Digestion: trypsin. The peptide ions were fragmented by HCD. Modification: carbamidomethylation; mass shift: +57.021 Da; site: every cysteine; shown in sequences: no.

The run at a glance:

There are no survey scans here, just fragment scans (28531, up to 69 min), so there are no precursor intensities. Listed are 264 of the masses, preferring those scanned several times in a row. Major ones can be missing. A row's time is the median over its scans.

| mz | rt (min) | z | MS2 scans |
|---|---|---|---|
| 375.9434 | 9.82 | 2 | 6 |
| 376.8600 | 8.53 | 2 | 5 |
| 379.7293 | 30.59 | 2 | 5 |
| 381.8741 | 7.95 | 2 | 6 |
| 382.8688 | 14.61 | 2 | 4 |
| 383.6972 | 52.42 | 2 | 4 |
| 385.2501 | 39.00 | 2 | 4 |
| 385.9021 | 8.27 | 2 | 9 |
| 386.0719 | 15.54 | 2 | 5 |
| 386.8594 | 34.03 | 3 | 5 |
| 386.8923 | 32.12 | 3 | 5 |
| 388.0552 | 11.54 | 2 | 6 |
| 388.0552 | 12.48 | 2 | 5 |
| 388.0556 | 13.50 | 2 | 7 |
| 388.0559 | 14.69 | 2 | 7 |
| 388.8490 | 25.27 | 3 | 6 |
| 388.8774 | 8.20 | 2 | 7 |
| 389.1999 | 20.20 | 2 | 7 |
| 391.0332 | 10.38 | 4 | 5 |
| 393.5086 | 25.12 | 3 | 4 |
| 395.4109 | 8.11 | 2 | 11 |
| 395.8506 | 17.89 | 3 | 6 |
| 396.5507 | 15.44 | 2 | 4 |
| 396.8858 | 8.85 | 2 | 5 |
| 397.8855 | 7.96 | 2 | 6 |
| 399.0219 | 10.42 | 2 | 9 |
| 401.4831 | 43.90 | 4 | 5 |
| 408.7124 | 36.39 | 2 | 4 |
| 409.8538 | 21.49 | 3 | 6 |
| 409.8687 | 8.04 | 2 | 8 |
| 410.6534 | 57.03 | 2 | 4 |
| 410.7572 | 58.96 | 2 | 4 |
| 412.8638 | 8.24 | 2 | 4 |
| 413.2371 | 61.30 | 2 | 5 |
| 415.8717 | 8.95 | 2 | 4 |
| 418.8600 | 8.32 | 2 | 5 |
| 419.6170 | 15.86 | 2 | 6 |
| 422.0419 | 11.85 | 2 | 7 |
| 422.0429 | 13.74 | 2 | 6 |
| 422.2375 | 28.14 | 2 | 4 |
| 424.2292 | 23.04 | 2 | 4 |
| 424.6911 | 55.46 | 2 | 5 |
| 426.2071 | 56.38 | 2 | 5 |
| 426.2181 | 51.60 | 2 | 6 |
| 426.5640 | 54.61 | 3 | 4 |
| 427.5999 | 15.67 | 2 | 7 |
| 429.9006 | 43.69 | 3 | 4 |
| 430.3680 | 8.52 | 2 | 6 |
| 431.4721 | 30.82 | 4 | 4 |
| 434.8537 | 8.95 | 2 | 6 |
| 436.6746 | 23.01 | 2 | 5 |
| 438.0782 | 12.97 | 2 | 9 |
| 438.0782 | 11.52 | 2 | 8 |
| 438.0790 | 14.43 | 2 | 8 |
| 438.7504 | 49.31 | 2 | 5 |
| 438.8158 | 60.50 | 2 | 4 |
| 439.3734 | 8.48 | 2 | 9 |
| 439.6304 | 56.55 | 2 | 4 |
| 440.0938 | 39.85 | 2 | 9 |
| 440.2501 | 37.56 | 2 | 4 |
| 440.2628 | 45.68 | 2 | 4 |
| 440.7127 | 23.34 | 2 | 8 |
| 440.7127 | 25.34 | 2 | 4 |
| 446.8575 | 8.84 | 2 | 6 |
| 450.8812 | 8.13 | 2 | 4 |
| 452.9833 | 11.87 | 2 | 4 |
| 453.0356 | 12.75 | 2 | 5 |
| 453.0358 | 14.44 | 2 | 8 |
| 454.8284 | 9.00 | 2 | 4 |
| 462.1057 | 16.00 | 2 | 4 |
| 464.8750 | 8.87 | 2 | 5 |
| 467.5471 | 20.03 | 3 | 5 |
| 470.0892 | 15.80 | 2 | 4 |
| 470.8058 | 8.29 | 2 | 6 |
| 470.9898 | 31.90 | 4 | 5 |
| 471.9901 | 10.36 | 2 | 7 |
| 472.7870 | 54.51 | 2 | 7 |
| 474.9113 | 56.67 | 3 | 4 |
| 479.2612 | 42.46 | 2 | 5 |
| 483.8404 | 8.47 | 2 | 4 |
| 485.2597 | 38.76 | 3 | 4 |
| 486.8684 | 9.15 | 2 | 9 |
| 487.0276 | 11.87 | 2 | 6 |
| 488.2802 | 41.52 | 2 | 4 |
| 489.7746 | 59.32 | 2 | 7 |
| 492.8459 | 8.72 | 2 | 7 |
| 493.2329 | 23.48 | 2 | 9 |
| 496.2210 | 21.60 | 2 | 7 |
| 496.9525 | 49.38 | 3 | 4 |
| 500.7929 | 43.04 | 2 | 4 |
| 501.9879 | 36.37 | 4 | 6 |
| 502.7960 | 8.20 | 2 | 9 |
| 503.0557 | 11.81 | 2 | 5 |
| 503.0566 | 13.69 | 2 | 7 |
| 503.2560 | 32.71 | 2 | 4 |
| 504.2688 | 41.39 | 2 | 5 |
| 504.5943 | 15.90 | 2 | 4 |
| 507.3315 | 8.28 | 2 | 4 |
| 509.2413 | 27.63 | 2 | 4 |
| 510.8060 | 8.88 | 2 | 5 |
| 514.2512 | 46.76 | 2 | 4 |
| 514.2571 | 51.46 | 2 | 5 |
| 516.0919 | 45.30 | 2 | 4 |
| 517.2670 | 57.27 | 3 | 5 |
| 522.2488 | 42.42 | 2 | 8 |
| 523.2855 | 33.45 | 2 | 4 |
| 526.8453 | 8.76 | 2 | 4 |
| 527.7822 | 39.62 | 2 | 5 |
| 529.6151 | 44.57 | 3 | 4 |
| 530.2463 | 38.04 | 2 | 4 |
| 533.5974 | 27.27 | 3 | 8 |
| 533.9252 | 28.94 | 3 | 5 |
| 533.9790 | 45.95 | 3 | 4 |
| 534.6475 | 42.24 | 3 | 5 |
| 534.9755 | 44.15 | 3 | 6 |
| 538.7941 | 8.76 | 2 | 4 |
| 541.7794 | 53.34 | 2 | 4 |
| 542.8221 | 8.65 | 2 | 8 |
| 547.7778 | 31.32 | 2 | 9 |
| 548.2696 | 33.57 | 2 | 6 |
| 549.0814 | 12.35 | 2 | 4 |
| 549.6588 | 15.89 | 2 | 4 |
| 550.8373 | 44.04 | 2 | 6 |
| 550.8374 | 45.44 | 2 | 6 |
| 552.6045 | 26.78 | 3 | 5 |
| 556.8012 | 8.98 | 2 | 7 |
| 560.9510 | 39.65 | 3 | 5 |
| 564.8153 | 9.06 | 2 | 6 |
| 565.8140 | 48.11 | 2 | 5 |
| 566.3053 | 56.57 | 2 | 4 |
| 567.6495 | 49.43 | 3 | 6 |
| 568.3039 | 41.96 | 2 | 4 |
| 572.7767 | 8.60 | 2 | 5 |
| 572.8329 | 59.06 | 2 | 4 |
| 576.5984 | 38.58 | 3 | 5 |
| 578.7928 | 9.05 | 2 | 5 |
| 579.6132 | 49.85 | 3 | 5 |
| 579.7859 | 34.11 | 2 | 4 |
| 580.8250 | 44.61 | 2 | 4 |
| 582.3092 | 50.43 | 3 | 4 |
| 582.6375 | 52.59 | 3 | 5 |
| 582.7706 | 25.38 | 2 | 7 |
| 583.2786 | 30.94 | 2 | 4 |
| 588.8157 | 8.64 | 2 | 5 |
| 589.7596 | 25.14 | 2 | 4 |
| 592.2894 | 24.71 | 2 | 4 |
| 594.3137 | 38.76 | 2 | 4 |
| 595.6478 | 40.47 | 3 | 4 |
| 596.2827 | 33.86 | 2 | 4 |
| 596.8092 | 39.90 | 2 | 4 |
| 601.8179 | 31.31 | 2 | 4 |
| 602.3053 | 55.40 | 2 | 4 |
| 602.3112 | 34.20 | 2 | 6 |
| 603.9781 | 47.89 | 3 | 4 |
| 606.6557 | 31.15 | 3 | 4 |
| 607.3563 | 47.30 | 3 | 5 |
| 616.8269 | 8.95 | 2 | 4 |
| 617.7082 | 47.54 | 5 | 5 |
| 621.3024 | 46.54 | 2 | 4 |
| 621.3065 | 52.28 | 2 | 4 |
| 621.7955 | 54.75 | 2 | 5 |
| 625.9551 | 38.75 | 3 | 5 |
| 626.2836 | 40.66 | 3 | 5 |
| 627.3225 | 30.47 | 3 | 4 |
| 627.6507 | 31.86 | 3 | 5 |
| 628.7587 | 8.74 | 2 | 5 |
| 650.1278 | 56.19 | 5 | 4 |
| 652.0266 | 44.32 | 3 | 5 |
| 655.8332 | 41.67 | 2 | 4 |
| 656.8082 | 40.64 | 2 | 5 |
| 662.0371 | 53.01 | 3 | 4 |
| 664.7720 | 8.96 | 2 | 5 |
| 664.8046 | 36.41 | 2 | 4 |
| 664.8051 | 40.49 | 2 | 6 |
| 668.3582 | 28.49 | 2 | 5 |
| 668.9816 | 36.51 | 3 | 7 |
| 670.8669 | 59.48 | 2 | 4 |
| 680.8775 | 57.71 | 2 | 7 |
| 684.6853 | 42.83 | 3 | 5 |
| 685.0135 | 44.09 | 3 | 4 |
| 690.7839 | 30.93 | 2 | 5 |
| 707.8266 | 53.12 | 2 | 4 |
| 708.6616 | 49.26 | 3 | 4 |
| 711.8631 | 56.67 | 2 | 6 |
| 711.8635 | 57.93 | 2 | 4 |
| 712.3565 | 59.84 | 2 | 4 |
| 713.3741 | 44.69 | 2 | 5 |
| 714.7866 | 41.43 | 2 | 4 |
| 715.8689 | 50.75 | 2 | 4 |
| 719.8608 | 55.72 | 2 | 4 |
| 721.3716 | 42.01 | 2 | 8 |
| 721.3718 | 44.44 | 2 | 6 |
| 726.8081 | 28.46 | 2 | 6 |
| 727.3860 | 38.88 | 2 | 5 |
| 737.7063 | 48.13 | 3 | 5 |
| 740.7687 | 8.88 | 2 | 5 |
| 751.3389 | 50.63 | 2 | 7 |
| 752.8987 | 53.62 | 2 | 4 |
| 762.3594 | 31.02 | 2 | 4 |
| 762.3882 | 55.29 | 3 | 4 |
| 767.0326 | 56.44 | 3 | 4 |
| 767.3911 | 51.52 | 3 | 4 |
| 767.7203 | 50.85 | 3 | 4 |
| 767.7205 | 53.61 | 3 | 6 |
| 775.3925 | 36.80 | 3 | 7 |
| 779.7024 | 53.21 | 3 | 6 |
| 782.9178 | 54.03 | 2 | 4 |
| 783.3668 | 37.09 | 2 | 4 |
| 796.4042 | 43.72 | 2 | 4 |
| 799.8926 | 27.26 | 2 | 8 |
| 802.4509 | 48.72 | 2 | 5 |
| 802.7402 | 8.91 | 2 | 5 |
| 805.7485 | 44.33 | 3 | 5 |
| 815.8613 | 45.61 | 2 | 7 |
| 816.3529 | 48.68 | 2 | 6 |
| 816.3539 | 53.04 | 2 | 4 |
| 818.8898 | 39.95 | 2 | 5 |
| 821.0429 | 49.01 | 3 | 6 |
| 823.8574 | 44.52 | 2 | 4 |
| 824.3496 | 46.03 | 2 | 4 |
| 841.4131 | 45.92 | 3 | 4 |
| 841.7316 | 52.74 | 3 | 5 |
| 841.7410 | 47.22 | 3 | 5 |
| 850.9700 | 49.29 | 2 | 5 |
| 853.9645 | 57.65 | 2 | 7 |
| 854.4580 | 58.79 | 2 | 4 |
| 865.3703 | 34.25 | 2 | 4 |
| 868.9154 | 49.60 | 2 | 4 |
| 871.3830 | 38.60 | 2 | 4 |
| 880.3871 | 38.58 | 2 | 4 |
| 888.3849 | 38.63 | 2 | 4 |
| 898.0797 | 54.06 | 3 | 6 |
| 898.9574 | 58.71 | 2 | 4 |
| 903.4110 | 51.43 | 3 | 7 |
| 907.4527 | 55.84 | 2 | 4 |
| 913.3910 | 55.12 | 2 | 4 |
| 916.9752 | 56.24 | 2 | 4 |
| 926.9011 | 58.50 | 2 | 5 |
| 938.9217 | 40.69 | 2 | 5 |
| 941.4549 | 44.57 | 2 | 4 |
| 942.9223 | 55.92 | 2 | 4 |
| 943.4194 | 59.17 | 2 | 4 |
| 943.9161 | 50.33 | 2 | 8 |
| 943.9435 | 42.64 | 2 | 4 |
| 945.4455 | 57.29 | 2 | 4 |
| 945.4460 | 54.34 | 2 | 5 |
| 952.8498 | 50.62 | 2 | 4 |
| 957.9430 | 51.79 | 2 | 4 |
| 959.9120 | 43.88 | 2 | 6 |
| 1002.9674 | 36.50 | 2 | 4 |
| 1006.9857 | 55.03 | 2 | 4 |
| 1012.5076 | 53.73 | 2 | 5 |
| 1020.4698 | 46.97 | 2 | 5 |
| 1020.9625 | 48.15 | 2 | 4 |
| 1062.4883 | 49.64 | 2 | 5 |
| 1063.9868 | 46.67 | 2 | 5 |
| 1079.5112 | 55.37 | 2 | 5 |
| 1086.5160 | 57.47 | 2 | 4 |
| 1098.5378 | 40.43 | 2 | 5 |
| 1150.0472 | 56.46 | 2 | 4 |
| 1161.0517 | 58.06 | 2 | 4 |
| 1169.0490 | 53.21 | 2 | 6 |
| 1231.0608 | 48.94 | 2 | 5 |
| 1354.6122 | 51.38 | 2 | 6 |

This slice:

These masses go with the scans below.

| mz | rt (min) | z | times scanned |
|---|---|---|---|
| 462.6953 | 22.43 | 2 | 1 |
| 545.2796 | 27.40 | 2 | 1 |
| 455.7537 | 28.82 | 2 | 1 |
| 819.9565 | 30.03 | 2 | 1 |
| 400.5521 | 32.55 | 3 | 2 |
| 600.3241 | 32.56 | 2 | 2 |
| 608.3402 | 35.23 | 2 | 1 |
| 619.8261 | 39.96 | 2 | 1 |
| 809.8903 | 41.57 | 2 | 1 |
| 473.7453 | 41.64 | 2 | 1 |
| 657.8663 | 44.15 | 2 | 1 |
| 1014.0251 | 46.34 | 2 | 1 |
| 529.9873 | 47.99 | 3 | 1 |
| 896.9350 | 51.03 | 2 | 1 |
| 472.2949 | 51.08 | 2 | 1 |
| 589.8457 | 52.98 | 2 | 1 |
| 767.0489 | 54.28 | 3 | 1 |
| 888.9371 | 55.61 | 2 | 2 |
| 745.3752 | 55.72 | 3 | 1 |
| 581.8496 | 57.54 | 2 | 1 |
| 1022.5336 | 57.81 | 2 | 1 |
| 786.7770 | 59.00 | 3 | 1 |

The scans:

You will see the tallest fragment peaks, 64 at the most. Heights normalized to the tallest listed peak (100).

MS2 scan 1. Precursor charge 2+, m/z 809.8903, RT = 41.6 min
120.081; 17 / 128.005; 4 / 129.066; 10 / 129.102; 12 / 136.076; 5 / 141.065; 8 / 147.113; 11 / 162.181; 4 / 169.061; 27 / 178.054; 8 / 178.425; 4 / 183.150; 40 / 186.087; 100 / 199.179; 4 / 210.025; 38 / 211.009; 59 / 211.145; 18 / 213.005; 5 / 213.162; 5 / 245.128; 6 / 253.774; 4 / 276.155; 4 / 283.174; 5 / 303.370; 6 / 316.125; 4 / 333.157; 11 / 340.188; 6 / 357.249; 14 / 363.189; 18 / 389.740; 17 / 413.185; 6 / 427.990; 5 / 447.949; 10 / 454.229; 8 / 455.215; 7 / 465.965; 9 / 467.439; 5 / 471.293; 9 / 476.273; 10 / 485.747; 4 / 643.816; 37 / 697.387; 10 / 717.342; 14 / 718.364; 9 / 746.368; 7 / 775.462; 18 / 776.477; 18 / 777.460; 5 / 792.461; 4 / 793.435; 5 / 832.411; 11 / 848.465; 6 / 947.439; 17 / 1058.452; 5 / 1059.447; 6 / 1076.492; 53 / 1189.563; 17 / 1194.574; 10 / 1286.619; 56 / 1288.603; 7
Call: GQFPIEDNNQLSEK
ID confidence: 99%
Fragment annotation:
- F immonium, 120.081
- y1-H2O, 129.102
- y1, 147.113
- b2-NH3, 169.061
- int PI-CO, 183.150
- b2, 186.087
- int PI, 211.145
- int FP, 245.128
- y2, 276.155
- b3-NH3, 316.125
- b3, 333.157
- int PIE, 340.188
- y3, 363.189
- b4-NH3, 413.185
- int PIED, 455.215
- y4, 476.273
- y11²⁺, 643.816
- y12²⁺, 717.342
- y6, 718.364
- y7, 832.411
- y8, 947.439
- y9-NH3, 1059.447
- y9, 1076.492
- y10, 1189.563
- y11, 1286.619

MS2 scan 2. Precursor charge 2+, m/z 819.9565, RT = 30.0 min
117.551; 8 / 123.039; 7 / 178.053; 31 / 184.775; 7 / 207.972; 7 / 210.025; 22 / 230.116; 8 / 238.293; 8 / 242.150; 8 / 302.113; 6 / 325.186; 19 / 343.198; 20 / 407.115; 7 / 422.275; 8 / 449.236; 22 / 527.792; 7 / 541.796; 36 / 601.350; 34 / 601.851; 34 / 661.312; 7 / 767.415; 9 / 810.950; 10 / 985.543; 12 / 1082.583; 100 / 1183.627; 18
Call: none found

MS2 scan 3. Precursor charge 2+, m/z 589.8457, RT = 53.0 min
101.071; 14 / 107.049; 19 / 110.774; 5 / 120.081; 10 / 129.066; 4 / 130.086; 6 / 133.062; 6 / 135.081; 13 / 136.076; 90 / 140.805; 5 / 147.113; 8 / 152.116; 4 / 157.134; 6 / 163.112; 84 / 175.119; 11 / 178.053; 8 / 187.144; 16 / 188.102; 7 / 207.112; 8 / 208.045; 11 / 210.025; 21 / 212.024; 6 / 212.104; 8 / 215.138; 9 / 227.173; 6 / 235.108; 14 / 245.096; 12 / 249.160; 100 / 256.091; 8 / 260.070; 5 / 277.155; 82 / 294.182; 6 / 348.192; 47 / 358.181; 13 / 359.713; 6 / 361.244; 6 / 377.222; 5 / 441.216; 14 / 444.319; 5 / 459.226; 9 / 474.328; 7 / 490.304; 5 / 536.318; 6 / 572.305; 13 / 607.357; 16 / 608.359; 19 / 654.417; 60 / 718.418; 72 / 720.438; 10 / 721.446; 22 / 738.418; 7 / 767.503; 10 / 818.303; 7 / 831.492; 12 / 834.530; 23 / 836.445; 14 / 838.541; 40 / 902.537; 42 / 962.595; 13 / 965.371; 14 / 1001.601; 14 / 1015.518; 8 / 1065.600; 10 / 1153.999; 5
Call: IYALPM(ox)LTIK
ID confidence: 99%
Fragment annotation:
- y1-NH3, 130.086
- Y immonium, 136.076
- y1, 147.113
- int LT-CO, 187.144
- int YA-CO, 207.112
- int LT, 215.138
- int YA, 235.108
- int PM(ox), 245.096
- a2, 249.160
- b2, 277.155
- b3, 348.192
- int LPM(ox), 358.181
- y6²⁺, 359.713
- y3, 361.244
- int PM(ox)LT, 459.226
- y4, 474.328
- y6-CH4SO, 654.417
- y6, 718.418
- y7-CH4SO, 767.503
- y8-CH4SO, 838.541
- y8, 902.537
- y9-CH4SO, 1001.601
- y9, 1065.600

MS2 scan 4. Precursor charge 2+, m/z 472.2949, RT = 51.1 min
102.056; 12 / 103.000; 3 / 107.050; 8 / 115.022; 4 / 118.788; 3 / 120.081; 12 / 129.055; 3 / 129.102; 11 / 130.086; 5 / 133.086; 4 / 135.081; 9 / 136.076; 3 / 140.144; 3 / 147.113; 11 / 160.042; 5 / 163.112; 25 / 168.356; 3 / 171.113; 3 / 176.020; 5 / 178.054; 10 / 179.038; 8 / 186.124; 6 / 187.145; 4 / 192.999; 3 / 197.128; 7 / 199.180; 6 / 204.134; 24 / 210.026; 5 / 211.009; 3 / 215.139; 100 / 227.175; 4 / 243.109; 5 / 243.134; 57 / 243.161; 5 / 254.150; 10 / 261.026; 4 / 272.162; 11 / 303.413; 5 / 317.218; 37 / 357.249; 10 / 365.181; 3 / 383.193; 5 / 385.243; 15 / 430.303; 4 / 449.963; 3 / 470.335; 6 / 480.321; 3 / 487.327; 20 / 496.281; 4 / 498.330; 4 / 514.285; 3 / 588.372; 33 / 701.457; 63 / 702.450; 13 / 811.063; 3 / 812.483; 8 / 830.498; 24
Call: LELTGILGK
ID confidence: 99%
Fragment annotation:
- E immonium, 102.056
- y1-H2O, 129.102
- y1-NH3, 130.086
- y1, 147.113
- int GI, 171.113
- y2-H2O, 186.124
- int IL-CO, 199.180
- y2, 204.134
- a2, 215.139
- int IL, 227.175
- b2, 243.134
- int LTG-H2O, 254.150
- int LTG, 272.162
- y3, 317.218
- int LTGI, 385.243
- y4, 430.303
- y5, 487.327
- b5-H2O, 496.281
- b5, 514.285
- y6, 588.372
- y7, 701.457
- y8-H2O, 812.483
- y8, 830.498

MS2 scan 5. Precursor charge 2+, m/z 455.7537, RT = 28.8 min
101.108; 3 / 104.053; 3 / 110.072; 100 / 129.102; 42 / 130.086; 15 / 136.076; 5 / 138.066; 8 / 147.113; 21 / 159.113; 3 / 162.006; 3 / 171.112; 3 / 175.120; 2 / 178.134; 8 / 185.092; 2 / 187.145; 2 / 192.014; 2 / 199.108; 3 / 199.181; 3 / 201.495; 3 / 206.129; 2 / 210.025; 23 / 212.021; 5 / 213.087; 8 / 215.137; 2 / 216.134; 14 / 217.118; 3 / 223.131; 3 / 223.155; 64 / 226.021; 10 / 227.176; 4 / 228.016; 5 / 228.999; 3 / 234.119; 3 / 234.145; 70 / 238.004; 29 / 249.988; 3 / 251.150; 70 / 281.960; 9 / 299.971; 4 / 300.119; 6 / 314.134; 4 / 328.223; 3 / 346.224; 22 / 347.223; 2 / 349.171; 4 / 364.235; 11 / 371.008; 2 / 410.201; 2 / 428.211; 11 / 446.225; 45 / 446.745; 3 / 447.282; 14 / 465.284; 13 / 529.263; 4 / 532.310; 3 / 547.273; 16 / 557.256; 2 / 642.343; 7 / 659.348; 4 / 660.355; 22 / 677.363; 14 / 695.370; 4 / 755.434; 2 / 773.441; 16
Call: HLLTPDSK
ID confidence: 99%
Fragment annotation:
- K immonium, 101.108
- H immonium, 110.072
- y1-H2O, 129.102
- y1-NH3, 130.086
- y1, 147.113
- int TP-CO, 171.112
- int PD-CO, 185.092
- int LT-CO, 187.145
- int TP, 199.108
- int LL-CO, 199.181
- int PD, 213.087
- int LT, 215.137
- y2-H2O, 216.134
- y2-NH3, 217.118
- a2, 223.155
- int LL, 227.176
- y2, 234.145
- b2, 251.150
- int PDS, 300.119
- int TPD, 314.134
- int LLT, 328.223
- b3-H2O, 346.224
- y3, 349.171
- b3, 364.235
- y4-H2O, 428.211
- y4, 446.225
- prec-H2O²⁺, 446.745
- b4, 465.284
- y5-H2O, 529.263
- y5, 547.273
- y6-H2O, 642.343
- b6-H2O, 659.348
- y6, 660.355
- b6, 677.363
- y7-H2O, 755.434
- y7, 773.441

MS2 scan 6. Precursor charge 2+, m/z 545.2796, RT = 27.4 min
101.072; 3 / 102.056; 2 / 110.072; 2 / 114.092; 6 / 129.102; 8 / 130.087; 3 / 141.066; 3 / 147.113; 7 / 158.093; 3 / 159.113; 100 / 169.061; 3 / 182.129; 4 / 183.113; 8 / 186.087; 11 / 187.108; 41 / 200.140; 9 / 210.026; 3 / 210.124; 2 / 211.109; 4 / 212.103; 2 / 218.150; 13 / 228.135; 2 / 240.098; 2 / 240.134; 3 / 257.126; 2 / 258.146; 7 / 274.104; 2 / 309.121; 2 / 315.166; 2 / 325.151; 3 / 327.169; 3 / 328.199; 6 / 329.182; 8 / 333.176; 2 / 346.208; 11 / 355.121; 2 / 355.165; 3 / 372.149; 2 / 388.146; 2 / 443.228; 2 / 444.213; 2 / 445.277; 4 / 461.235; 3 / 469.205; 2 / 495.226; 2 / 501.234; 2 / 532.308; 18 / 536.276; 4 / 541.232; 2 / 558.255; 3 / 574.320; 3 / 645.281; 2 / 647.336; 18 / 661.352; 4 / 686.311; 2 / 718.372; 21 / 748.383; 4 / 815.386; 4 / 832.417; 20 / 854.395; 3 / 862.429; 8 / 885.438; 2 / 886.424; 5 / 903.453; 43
Call: SVANADSVQAK
ID confidence: 99%
Fragment annotation:
- Q immonium, 101.072
- y1-H2O, 129.102
- y1-NH3, 130.087
- y1, 147.113
- int AN-CO, 158.093
- a2, 159.113
- int AN, 186.087
- b2, 187.108
- y2-H2O, 200.140
- y2, 218.150
- int VQ, 228.135
- b3-H2O, 240.134
- int ANA, 257.126
- b3, 258.146
- int ADS, 274.104
- y6-H2O²⁺, 315.166
- y3-H2O, 328.199
- y3-NH3, 329.182
- y3, 346.208
- b4-NH3, 355.165
- int ANAD, 372.149
- int NADS, 388.146
- b5, 443.228
- y4, 445.277
- y5, 532.308
- prec-H2O²⁺, 536.276
- b6-NH3, 541.232
- b6, 558.255
- b7, 645.281
- y6, 647.336
- y7, 718.372
- y8-NH3, 815.386
- y8, 832.417
- b9-H2O, 854.395
- y9-H2O, 885.438
- y9-NH3, 886.424
- y9, 903.453

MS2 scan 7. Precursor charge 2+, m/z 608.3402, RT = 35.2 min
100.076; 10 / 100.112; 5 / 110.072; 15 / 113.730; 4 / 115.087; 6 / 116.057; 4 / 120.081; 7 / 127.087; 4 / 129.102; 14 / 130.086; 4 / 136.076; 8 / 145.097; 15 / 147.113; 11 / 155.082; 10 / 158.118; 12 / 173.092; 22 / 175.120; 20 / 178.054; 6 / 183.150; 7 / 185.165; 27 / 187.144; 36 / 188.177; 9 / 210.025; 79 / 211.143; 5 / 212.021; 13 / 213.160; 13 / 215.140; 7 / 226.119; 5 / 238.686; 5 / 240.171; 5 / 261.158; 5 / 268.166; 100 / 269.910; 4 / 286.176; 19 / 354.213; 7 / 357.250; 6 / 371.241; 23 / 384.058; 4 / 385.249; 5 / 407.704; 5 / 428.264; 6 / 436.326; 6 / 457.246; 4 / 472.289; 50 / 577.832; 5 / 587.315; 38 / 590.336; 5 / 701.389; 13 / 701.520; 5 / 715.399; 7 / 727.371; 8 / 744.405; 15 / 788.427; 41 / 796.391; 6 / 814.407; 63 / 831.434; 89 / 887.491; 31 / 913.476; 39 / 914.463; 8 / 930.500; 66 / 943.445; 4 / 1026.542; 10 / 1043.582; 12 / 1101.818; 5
Call: ATIVSR(cit)DTPVR
ID confidence: 90%
Fragment annotation:
- a2, 145.097
- b2-H2O, 155.082
- b2, 173.092
- y1, 175.120
- int IV-CO, 185.165
- int TI-CO, 187.144
- int IV, 213.160
- int TI, 215.140
- b3-H2O, 268.166
- b3, 286.176
- y3-NH3, 354.213
- a4, 357.250
- y3, 371.241
- b4, 385.249
- y7-NH3²⁺, 407.704
- y8-NH3²⁺, 457.246
- y4, 472.289
- y5, 587.315
- b7-NH3, 727.371
- y6, 744.405
- y7-NH3, 814.407
- y7, 831.434
- y8-NH3, 913.476
- y8, 930.500
- y9, 1043.582

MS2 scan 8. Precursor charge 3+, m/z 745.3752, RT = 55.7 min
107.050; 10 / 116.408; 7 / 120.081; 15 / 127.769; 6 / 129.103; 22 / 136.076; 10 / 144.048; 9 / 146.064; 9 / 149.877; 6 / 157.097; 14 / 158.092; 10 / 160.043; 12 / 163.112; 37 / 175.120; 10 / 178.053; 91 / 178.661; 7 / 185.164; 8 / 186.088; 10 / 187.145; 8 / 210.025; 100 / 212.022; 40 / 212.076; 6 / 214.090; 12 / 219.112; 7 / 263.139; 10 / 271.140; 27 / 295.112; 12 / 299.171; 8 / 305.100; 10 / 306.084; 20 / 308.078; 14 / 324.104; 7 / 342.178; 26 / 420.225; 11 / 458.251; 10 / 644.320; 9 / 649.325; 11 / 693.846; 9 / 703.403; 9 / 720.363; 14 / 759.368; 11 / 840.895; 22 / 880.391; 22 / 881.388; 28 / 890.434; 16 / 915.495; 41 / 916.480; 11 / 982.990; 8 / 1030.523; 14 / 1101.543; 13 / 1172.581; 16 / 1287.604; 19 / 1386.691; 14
Call: GVNAIVYMVDAADPDKIEASR
ID confidence: 99%
Fragment annotation:
- a2, 129.103
- Y immonium, 136.076
- b2, 157.097
- y1-NH3, 158.092
- y1, 175.120
- b3, 271.140
- int NAI, 299.171
- b4, 342.178
- y8²⁺, 458.251
- y12²⁺, 644.320
- y13²⁺, 693.846
- y6, 703.403
- y14²⁺, 759.368
- y15²⁺, 840.895
- y16²⁺, 890.434
- y8, 915.495
- y9, 1030.523
- y10, 1101.543
- y11, 1172.581
- y12, 1287.604
- y13, 1386.691

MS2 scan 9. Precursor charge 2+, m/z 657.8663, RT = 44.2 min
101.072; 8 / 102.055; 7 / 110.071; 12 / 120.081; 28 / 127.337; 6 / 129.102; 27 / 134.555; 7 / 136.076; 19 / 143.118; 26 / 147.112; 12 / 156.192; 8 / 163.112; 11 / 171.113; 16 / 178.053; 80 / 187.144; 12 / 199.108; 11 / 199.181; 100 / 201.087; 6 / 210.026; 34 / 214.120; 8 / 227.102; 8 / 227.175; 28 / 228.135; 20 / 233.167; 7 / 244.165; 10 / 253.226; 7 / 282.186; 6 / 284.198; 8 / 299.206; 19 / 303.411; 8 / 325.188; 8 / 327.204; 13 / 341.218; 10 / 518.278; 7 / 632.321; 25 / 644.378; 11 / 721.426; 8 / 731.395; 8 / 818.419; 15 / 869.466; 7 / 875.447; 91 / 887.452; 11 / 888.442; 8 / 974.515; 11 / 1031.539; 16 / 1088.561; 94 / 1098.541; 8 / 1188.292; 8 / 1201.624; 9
Call: LLGGVGSVNEELK
ID confidence: 99%
Fragment annotation:
- E immonium, 102.055
- y1-H2O, 129.102
- int LG-CO, 143.118
- y1, 147.112
- int LG, 171.113
- a2, 199.181
- int VN, 214.120
- b2, 227.175
- int LGG, 228.135
- b3, 284.198
- int LGGV, 327.204
- b4, 341.218
- y4, 518.278
- y5, 632.321
- y6, 731.395
- y7, 818.419
- y8, 875.447
- y9, 974.515
- y10, 1031.539
- y11, 1088.561
- y12, 1201.624

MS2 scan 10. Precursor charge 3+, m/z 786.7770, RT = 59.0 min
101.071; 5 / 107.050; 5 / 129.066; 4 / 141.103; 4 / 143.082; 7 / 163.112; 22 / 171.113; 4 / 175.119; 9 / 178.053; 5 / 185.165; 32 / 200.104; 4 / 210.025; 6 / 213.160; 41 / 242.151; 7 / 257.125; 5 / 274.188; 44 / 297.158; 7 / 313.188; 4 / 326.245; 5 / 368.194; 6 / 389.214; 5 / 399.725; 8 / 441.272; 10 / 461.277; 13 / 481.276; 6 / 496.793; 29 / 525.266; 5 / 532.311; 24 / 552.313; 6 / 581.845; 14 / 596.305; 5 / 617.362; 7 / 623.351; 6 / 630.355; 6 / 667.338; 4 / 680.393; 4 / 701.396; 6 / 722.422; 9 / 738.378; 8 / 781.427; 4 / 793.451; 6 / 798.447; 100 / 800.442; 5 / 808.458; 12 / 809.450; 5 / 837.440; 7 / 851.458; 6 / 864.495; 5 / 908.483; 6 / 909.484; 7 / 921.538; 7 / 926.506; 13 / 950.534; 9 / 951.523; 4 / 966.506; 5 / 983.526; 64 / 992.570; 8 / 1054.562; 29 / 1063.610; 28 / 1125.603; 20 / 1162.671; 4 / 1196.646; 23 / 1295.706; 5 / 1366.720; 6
Call: VLIDPAAQLAAVAAAGQPAQLDVR
ID confidence: 99%
Fragment annotation:
- Q immonium, 101.071
- int AG, 129.066
- int AA, 143.082
- int AV, 171.113
- y1, 175.119
- a2, 185.165
- int AQ, 200.104
- b2, 213.160
- int QL, 242.151
- int AGQ, 257.125
- y2, 274.188
- int QPA, 297.158
- int AQL, 313.188
- b3, 326.245
- int PAAQ, 368.194
- y3, 389.214
- y7²⁺, 399.725
- b4, 441.272
- int PAAQL, 481.276
- int PAQLD, 525.266
- int PAAQLA, 552.313
- y5, 630.355
- b7, 680.393
- y6, 701.396
- y7-NH3, 781.427
- y7, 798.447
- b8, 808.458
- y8-H2O, 908.483
- y8-NH3, 909.484
- b9, 921.538
- y8, 926.506
- y20-H2O²⁺, 950.534
- y9-NH3, 966.506
- y9, 983.526
- b10, 992.570
- y10, 1054.562
- b11, 1063.610
- y11, 1125.603
- b12, 1162.671
- y12, 1196.646
- y13, 1295.706

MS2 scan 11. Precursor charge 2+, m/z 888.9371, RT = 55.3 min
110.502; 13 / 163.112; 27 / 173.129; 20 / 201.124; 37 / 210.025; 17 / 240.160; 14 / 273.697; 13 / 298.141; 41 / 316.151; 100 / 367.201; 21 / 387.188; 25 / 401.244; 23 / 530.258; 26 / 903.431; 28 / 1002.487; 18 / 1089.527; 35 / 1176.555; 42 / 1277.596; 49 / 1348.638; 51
Call: ISDIATSSVMELYGYK
ID confidence: 99%
Fragment annotation:
- a2, 173.129
- b2, 201.124
- b3-H2O, 298.141
- b3, 316.151
- y3, 367.201
- int SDIA, 387.188
- y4, 530.258
- y7, 903.431
- y8, 1002.487
- y9, 1089.527
- y10, 1176.555
- y11, 1277.596
- y12, 1348.638

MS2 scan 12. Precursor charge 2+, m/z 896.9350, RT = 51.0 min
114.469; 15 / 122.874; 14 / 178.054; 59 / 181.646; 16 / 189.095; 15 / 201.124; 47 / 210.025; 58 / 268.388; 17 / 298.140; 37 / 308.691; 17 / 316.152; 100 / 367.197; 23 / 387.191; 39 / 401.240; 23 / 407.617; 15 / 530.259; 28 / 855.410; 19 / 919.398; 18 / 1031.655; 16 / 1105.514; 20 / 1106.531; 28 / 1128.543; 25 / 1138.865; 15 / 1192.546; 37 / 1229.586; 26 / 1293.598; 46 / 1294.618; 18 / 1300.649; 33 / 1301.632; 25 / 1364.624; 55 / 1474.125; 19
Against scan 11, this peptide measures about 16.00 Da heavier. Recurring here: that scan's b2, b3, y3 and y4. Moved by the same mass: that scan's y9 to 1105.514, y10 to 1192.546, y11 to 1293.598, y12 to 1364.624.
Call: ISDIATSSVM(ox)ELYGYK
ID confidence: 99%
Fragment annotation:
- b2, 201.124
- b3-H2O, 298.140
- b3, 316.152
- y3, 367.197
- y4, 530.259
- y9, 1105.514
- y10, 1192.546
- y11, 1293.598
- y12, 1364.624

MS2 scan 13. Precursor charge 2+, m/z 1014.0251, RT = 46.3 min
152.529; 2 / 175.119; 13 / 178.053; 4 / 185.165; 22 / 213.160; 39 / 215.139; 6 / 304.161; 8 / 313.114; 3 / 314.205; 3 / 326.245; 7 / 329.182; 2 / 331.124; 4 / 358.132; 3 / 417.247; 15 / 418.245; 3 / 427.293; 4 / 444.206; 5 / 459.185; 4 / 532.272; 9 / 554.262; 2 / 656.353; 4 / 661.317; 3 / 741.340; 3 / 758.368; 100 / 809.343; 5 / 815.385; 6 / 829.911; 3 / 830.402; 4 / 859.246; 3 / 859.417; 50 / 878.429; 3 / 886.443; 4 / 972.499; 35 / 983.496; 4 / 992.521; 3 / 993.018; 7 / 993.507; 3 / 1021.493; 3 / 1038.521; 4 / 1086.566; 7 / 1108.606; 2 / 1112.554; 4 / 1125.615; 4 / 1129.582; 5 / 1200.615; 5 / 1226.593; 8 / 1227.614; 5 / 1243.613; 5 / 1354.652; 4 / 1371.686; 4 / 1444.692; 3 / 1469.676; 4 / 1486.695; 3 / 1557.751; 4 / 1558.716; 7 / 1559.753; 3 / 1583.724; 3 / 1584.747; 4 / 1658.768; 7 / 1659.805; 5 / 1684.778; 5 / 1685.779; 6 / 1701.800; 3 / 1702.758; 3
Call: IVITNDQNR(cit)LTPEDIER
ID confidence: 90%
Fragment annotation:
- y1, 175.119
- a2, 185.165
- b2, 213.160
- int IT, 215.139
- y2, 304.161
- int TND-H2O, 313.114
- int VIT, 314.205
- b3, 326.245
- int ITN, 329.182
- int TND, 331.124
- y3, 417.247
- b4, 427.293
- int ITND, 444.206
- int TNDQ, 459.185
- y4, 532.272
- b6, 656.353
- y5, 661.317
- y6-NH3, 741.340
- y6, 758.368
- y7, 859.417
- y8, 972.499
- b9-NH3, 1038.521
- y9-NH3, 1112.554
- y9, 1129.582
- y10-NH3, 1226.593
- y10, 1243.613
- y11-NH3, 1354.652
- y11, 1371.686
- y12-NH3, 1469.676
- y12, 1486.695
- y13-NH3, 1583.724
- y14-NH3, 1684.778
- y14-NH3 iso1, 1685.779
- y14, 1701.800

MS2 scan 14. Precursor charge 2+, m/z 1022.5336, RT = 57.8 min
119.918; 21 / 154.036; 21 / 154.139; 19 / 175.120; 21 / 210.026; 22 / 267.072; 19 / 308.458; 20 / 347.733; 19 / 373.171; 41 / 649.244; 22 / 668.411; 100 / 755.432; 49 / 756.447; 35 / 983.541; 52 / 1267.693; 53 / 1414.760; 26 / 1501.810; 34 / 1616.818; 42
Call: GISGLDSFGNLEVSPPVTVR
ID confidence: 90%
Fragment annotation:
- y1, 175.120
- int SGLD, 373.171
- y6, 668.411
- y7, 755.432
- y9, 983.541
- y12, 1267.693
- y13, 1414.760
- y14, 1501.810
- y15, 1616.818

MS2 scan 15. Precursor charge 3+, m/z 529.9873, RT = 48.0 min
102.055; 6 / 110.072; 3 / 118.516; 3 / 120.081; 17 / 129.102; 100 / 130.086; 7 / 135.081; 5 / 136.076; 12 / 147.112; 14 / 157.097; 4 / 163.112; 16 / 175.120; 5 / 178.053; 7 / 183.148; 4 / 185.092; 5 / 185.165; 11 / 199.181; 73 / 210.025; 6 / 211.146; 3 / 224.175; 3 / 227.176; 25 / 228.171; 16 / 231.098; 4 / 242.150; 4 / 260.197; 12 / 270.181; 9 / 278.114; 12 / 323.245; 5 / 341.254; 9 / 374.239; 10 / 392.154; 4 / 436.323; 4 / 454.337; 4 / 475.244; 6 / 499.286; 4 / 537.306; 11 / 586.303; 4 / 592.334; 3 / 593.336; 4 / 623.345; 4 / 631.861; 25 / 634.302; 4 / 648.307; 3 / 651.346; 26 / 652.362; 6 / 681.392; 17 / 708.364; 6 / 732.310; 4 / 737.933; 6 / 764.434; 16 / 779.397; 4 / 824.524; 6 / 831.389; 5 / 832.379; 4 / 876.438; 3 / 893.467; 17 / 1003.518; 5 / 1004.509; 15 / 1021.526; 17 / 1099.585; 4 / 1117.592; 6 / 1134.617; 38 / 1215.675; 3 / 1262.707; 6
Call: LLVKLQELNYNLK
ID confidence: 99%
Fragment annotation:
- E immonium, 102.055
- y1-H2O, 129.102
- y1-NH3, 130.086
- Y immonium, 136.076
- y1, 147.112
- a2, 199.181
- b2, 227.176
- int VK, 228.171
- int LQ, 242.150
- y2, 260.197
- int NY, 278.114
- int LVK, 341.254
- y3, 374.239
- int NYN, 392.154
- b4-H2O, 436.323
- b4, 454.337
- int KLQE, 499.286
- y4, 537.306
- y10-NH3²⁺, 623.345
- y10²⁺, 631.861
- y5, 651.346
- y11²⁺, 681.392
- y12²⁺, 737.933
- y6, 764.434
- b7, 824.524
- y7-NH3, 876.438
- y7, 893.467
- y8-H2O, 1003.518
- y8-NH3, 1004.509
- y8, 1021.526
- y9-NH3, 1117.592
- y9, 1134.617
- y10, 1262.707

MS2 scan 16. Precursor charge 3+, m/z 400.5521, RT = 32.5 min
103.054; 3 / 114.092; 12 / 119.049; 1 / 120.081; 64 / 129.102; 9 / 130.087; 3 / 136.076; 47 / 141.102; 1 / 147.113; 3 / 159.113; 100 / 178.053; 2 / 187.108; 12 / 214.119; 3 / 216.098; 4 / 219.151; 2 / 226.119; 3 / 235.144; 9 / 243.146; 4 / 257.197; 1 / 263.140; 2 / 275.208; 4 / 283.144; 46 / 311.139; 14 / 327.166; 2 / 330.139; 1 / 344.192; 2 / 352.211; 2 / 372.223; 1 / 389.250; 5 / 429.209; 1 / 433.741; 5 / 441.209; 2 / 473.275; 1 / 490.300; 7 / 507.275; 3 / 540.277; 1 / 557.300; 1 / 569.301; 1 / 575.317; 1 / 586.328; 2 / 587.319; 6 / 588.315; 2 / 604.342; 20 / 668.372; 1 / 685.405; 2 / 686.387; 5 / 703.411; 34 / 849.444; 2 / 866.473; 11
Call: SVFYVNTNKK
ID confidence: 99%
Fragment annotation:
- F immonium, 120.081
- y1-H2O, 129.102
- y1-NH3, 130.087
- Y immonium, 136.076
- y1, 147.113
- a2, 159.113
- b2, 187.108
- int VN, 214.119
- int NT, 216.098
- int YV-CO, 235.144
- int NK, 243.146
- y2-H2O, 257.197
- int YV, 263.140
- y2, 275.208
- int FY-CO, 283.144
- int FY, 311.139
- int NTN, 330.139
- int TNK, 344.192
- y6²⁺, 352.211
- y3-NH3, 372.223
- y3, 389.250
- int VNTN, 429.209
- y7²⁺, 433.741
- y4-NH3, 473.275
- y4, 490.300
- y8²⁺, 507.275
- y5-H2O, 586.328
- y5-NH3, 587.319
- y5, 604.342
- y6-H2O, 685.405
- y6-NH3, 686.387
- y6, 703.411
- y7-NH3, 849.444
- y7, 866.473

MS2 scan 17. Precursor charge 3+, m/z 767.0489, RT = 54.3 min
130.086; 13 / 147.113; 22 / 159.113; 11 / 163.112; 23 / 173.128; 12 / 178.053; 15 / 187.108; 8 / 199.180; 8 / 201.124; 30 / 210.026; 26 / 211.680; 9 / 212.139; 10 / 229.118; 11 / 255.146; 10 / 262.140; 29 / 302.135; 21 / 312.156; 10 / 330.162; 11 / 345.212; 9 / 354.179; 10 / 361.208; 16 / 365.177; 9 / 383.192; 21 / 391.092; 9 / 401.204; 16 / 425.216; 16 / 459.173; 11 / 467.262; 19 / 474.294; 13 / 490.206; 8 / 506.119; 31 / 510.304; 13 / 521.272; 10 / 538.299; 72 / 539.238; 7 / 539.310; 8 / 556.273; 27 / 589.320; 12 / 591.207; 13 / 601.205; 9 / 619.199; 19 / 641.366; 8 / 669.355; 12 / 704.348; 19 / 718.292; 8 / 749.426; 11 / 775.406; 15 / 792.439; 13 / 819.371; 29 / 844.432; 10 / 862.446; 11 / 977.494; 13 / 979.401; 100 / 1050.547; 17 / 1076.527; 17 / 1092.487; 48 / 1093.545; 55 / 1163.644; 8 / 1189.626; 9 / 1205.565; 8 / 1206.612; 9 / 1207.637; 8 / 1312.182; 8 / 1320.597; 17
Call: APAGQ(deam)LPRSVDIICDDDLVDK as its M+1 isotope
ID confidence: 70%
Close rivals: APAGQLPRSVDIICDDDLVDK as its M+2 isotope (prob. 20%)
A deamidated peptide is hard to tell from a heavier isotope of the unmodified one.
Fragment annotation (top candidate):
- y1-NH3, 130.086
- y1, 147.113
- int SV-CO, 159.113
- int SV, 187.108
- int DI-CO, 201.124
- a3, 212.139
- int DI, 229.118
- y2, 262.140
- int SVD, 302.135
- y3, 361.208
- int CDD, 391.092
- int DDDL, 459.173
- y4, 474.294
- y8²⁺, 490.206
- int CDDD, 506.119
- b6-H2O, 521.272
- y5, 589.320
- y6, 704.348
- b8-NH3, 775.406
- b8, 792.439
- y7, 819.371
- b9-NH3, 862.446
- y8, 979.401
- b20²⁺, 1076.527
- y9, 1092.487
- b12-NH3, 1189.626
- y10, 1205.565
- y11, 1320.597

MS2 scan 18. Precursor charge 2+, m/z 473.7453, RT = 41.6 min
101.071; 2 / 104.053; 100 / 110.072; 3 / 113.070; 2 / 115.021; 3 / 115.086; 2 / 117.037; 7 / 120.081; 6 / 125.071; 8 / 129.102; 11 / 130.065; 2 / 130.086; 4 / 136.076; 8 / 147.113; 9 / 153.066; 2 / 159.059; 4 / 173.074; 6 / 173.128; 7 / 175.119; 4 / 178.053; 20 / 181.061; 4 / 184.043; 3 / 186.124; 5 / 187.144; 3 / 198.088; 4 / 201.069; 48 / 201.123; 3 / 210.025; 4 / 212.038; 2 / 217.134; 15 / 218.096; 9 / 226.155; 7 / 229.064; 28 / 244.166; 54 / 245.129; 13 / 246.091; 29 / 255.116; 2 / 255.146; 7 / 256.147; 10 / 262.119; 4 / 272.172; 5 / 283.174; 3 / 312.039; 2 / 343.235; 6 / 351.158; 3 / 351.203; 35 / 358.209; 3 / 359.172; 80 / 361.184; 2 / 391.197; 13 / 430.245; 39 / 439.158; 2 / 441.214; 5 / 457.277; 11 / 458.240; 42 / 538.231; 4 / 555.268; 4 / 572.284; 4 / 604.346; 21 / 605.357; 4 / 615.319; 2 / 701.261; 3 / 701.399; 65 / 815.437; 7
Call: MNPFNVPK
ID confidence: 99%
Fragment annotation:
- M immonium, 104.053
- F immonium, 120.081
- y1-H2O, 129.102
- y1-NH3, 130.086
- y1, 147.113
- int PF-CO, 217.134
- a2, 218.096
- y2-H2O, 226.155
- b2-NH3, 229.064
- y2, 244.166
- int PF, 245.129
- b2, 246.091
- int FN, 262.119
- y3, 343.235
- y6²⁺, 351.203
- int NPF, 359.172
- int FNV, 361.184
- y4, 457.277
- int PFNV, 458.240
- y5, 604.346
- y6, 701.399
- y7, 815.437

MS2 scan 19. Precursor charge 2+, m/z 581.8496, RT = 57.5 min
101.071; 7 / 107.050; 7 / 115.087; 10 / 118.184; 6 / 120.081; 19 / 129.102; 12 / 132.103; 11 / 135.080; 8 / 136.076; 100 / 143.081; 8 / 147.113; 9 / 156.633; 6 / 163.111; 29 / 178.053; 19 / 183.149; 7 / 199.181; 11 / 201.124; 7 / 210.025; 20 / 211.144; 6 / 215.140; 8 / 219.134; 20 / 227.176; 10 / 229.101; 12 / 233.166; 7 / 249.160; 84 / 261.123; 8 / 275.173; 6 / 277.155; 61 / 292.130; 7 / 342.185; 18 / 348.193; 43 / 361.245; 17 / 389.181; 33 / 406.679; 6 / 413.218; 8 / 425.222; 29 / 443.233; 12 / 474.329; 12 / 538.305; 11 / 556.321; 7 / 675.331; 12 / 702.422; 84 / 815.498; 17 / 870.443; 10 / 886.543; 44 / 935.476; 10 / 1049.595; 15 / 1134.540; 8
Against scan 3, the neutral mass is about 15.99 Da lighter. Shared peaks include that scan's b2, b3, y1, y3 and y4. Shifted by that mass: that scan's y6 to 702.422, y8 to 886.543.
Call: IYALPMLTIK
ID confidence: 99%
Fragment annotation:
- y1-H2O, 129.102
- Y immonium, 136.076
- y1, 147.113
- int LP-CO, 183.149
- int LP, 211.144
- int LT, 215.140
- int PM, 229.101
- a2, 249.160
- b2, 277.155
- int LPM, 342.185
- b3, 348.193
- y3, 361.245
- int PMLT, 443.233
- y4, 474.329
- y6, 702.422
- y7, 815.498
- y8, 886.543

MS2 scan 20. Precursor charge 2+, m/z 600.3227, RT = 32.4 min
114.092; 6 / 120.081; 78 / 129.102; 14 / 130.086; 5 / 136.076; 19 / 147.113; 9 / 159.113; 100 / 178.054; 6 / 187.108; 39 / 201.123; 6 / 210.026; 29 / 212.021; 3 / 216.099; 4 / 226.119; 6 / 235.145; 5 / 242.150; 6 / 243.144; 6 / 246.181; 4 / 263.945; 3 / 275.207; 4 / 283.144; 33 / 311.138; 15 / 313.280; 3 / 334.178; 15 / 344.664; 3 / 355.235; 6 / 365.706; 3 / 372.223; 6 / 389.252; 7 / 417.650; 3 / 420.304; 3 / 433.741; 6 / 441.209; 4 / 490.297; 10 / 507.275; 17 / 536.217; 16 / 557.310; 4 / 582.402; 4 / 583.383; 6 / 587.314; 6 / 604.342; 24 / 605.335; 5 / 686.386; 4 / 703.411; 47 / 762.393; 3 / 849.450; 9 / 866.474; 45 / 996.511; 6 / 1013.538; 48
Same neutral mass as scan 16, in a different charge state and at about the same time. The peaks in common include scan 16's y2, y3, y4, y5, y6, y7, y7²⁺ and y8²⁺.
Call: SVFYVNTNKK
ID confidence: 99%
Fragment annotation:
- F immonium, 120.081
- y1-H2O, 129.102
- y1-NH3, 130.086
- Y immonium, 136.076
- y1, 147.113
- a2, 159.113
- b2, 187.108
- int NT, 216.099
- int NK, 243.144
- y2, 275.207
- int FY-CO, 283.144
- int FY, 311.138
- b3, 334.178
- y3-NH3, 372.223
- y3, 389.252
- y7²⁺, 433.741
- y4, 490.297
- y8²⁺, 507.275
- y5-NH3, 587.314
- y5, 604.342
- y6-NH3, 686.386
- y6, 703.411
- y7-NH3, 849.450
- y7, 866.474
- y8-NH3, 996.511
- y8, 1013.538

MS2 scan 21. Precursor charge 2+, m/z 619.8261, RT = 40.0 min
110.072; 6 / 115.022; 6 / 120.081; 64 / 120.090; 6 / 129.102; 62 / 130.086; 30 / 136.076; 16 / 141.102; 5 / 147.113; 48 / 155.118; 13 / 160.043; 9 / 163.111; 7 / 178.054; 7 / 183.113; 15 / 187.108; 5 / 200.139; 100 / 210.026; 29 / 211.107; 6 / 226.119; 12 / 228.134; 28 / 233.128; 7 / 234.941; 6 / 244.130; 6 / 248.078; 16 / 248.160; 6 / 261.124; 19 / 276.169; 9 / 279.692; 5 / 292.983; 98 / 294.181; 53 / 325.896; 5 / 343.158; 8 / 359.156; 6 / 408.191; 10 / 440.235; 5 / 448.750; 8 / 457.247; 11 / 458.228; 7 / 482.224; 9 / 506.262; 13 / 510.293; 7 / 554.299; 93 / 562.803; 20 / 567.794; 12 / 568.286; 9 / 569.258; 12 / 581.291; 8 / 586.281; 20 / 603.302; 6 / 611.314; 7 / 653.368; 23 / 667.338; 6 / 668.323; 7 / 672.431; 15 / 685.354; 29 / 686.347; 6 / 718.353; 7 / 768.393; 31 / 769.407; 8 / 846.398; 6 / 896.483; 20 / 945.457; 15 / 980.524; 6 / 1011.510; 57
Call: NLDKDVPYFK
ID confidence: 99%
Fragment annotation:
- F immonium, 120.081
- y1-H2O, 129.102
- y1-NH3, 130.086
- Y immonium, 136.076
- y1, 147.113
- a2, 200.139
- b2-NH3, 211.107
- b2, 228.134
- int PY-CO, 233.128
- int DK, 244.130
- int PY, 261.124
- y2-H2O, 276.169
- y2, 294.181
- b3, 343.158
- int DKD, 359.156
- int PYF, 408.191
- y7-NH3²⁺, 440.235
- y7²⁺, 448.750
- y3, 457.247
- int DKDV, 458.228
- y8²⁺, 506.262
- y4, 554.299
- y9²⁺, 562.803
- b5-NH3, 569.258
- b5, 586.281
- prec-NH3²⁺, 611.314
- y5, 653.368
- b6-H2O, 667.338
- b6-NH3, 668.323
- b6, 685.354
- y6, 768.393
- y7, 896.483
- b8, 945.457
- y8, 1011.510

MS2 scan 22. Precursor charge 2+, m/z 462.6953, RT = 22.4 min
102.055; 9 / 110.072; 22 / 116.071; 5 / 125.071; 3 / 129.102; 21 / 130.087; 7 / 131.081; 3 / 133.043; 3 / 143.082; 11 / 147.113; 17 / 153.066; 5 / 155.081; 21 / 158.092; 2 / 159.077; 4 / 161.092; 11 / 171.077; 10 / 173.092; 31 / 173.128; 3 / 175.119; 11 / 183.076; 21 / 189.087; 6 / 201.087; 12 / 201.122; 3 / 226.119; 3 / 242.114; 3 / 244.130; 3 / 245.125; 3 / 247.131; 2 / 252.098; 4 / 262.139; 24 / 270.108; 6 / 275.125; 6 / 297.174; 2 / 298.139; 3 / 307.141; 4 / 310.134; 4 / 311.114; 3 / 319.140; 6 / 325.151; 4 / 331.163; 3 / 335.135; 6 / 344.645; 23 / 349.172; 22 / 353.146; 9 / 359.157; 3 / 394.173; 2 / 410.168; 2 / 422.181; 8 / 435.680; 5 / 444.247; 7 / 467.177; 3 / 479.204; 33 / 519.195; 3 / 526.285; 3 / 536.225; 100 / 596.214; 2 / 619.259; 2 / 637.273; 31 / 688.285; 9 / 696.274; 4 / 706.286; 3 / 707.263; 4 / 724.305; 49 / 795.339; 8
Call: EASTGGCSR
ID confidence: 99%
Fragment annotation:
- a1, 102.055
- int AS-CO, 131.081
- C(cam) immonium, 133.043
- y1-NH3, 158.092
- int AS, 159.077
- int ST-CO, 161.092
- int ST-H2O, 171.077
- a2, 173.092
- y1, 175.119
- b2-H2O, 183.076
- int ST, 189.087
- b2, 201.087
- y2-NH3, 245.125
- b3-H2O, 270.108
- y6-H2O²⁺, 310.134
- y6²⁺, 319.140
- y3, 422.181
- y4, 479.204
- y5-NH3, 519.195
- y5, 536.225
- y6-H2O, 619.259
- y6, 637.273
- y7, 724.305
- y8, 795.339

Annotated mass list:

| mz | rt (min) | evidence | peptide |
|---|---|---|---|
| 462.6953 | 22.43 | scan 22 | EASTGGCSR |
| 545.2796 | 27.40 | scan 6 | SVANADSVQAK |
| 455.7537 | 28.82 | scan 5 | HLLTPDSK |
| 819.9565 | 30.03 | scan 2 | unassigned |
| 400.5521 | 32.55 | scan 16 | SVFYVNTNKK |
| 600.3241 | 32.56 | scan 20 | SVFYVNTNKK |
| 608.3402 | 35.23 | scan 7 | ATIVSR(cit)DTPVR |
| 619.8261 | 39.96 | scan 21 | NLDKDVPYFK |
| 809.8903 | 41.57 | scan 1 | GQFPIEDNNQLSEK |
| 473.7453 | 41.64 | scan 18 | MNPFNVPK |
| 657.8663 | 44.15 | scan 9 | LLGGVGSVNEELK |
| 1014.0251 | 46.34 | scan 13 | IVITNDQNR(cit)LTPEDIER |
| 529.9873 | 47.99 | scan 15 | LLVKLQELNYNLK |
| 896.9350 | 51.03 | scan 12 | ISDIATSSVM(ox)ELYGYK |
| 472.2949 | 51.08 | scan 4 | LELTGILGK |
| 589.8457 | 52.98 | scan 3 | IYALPM(ox)LTIK |
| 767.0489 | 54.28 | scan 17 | APAGQ(deam)LPRSVDIICDDDLVDK as its M+1 isotope (uncertain) |
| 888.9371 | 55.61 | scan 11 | ISDIATSSVMELYGYK |
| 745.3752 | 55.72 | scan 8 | GVNAIVYMVDAADPDKIEASR |
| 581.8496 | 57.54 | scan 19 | IYALPMLTIK |
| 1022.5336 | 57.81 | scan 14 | GISGLDSFGNLEVSPPVTVR |
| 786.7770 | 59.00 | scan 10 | VLIDPAAQLAAVAAAGQPAQLDVR |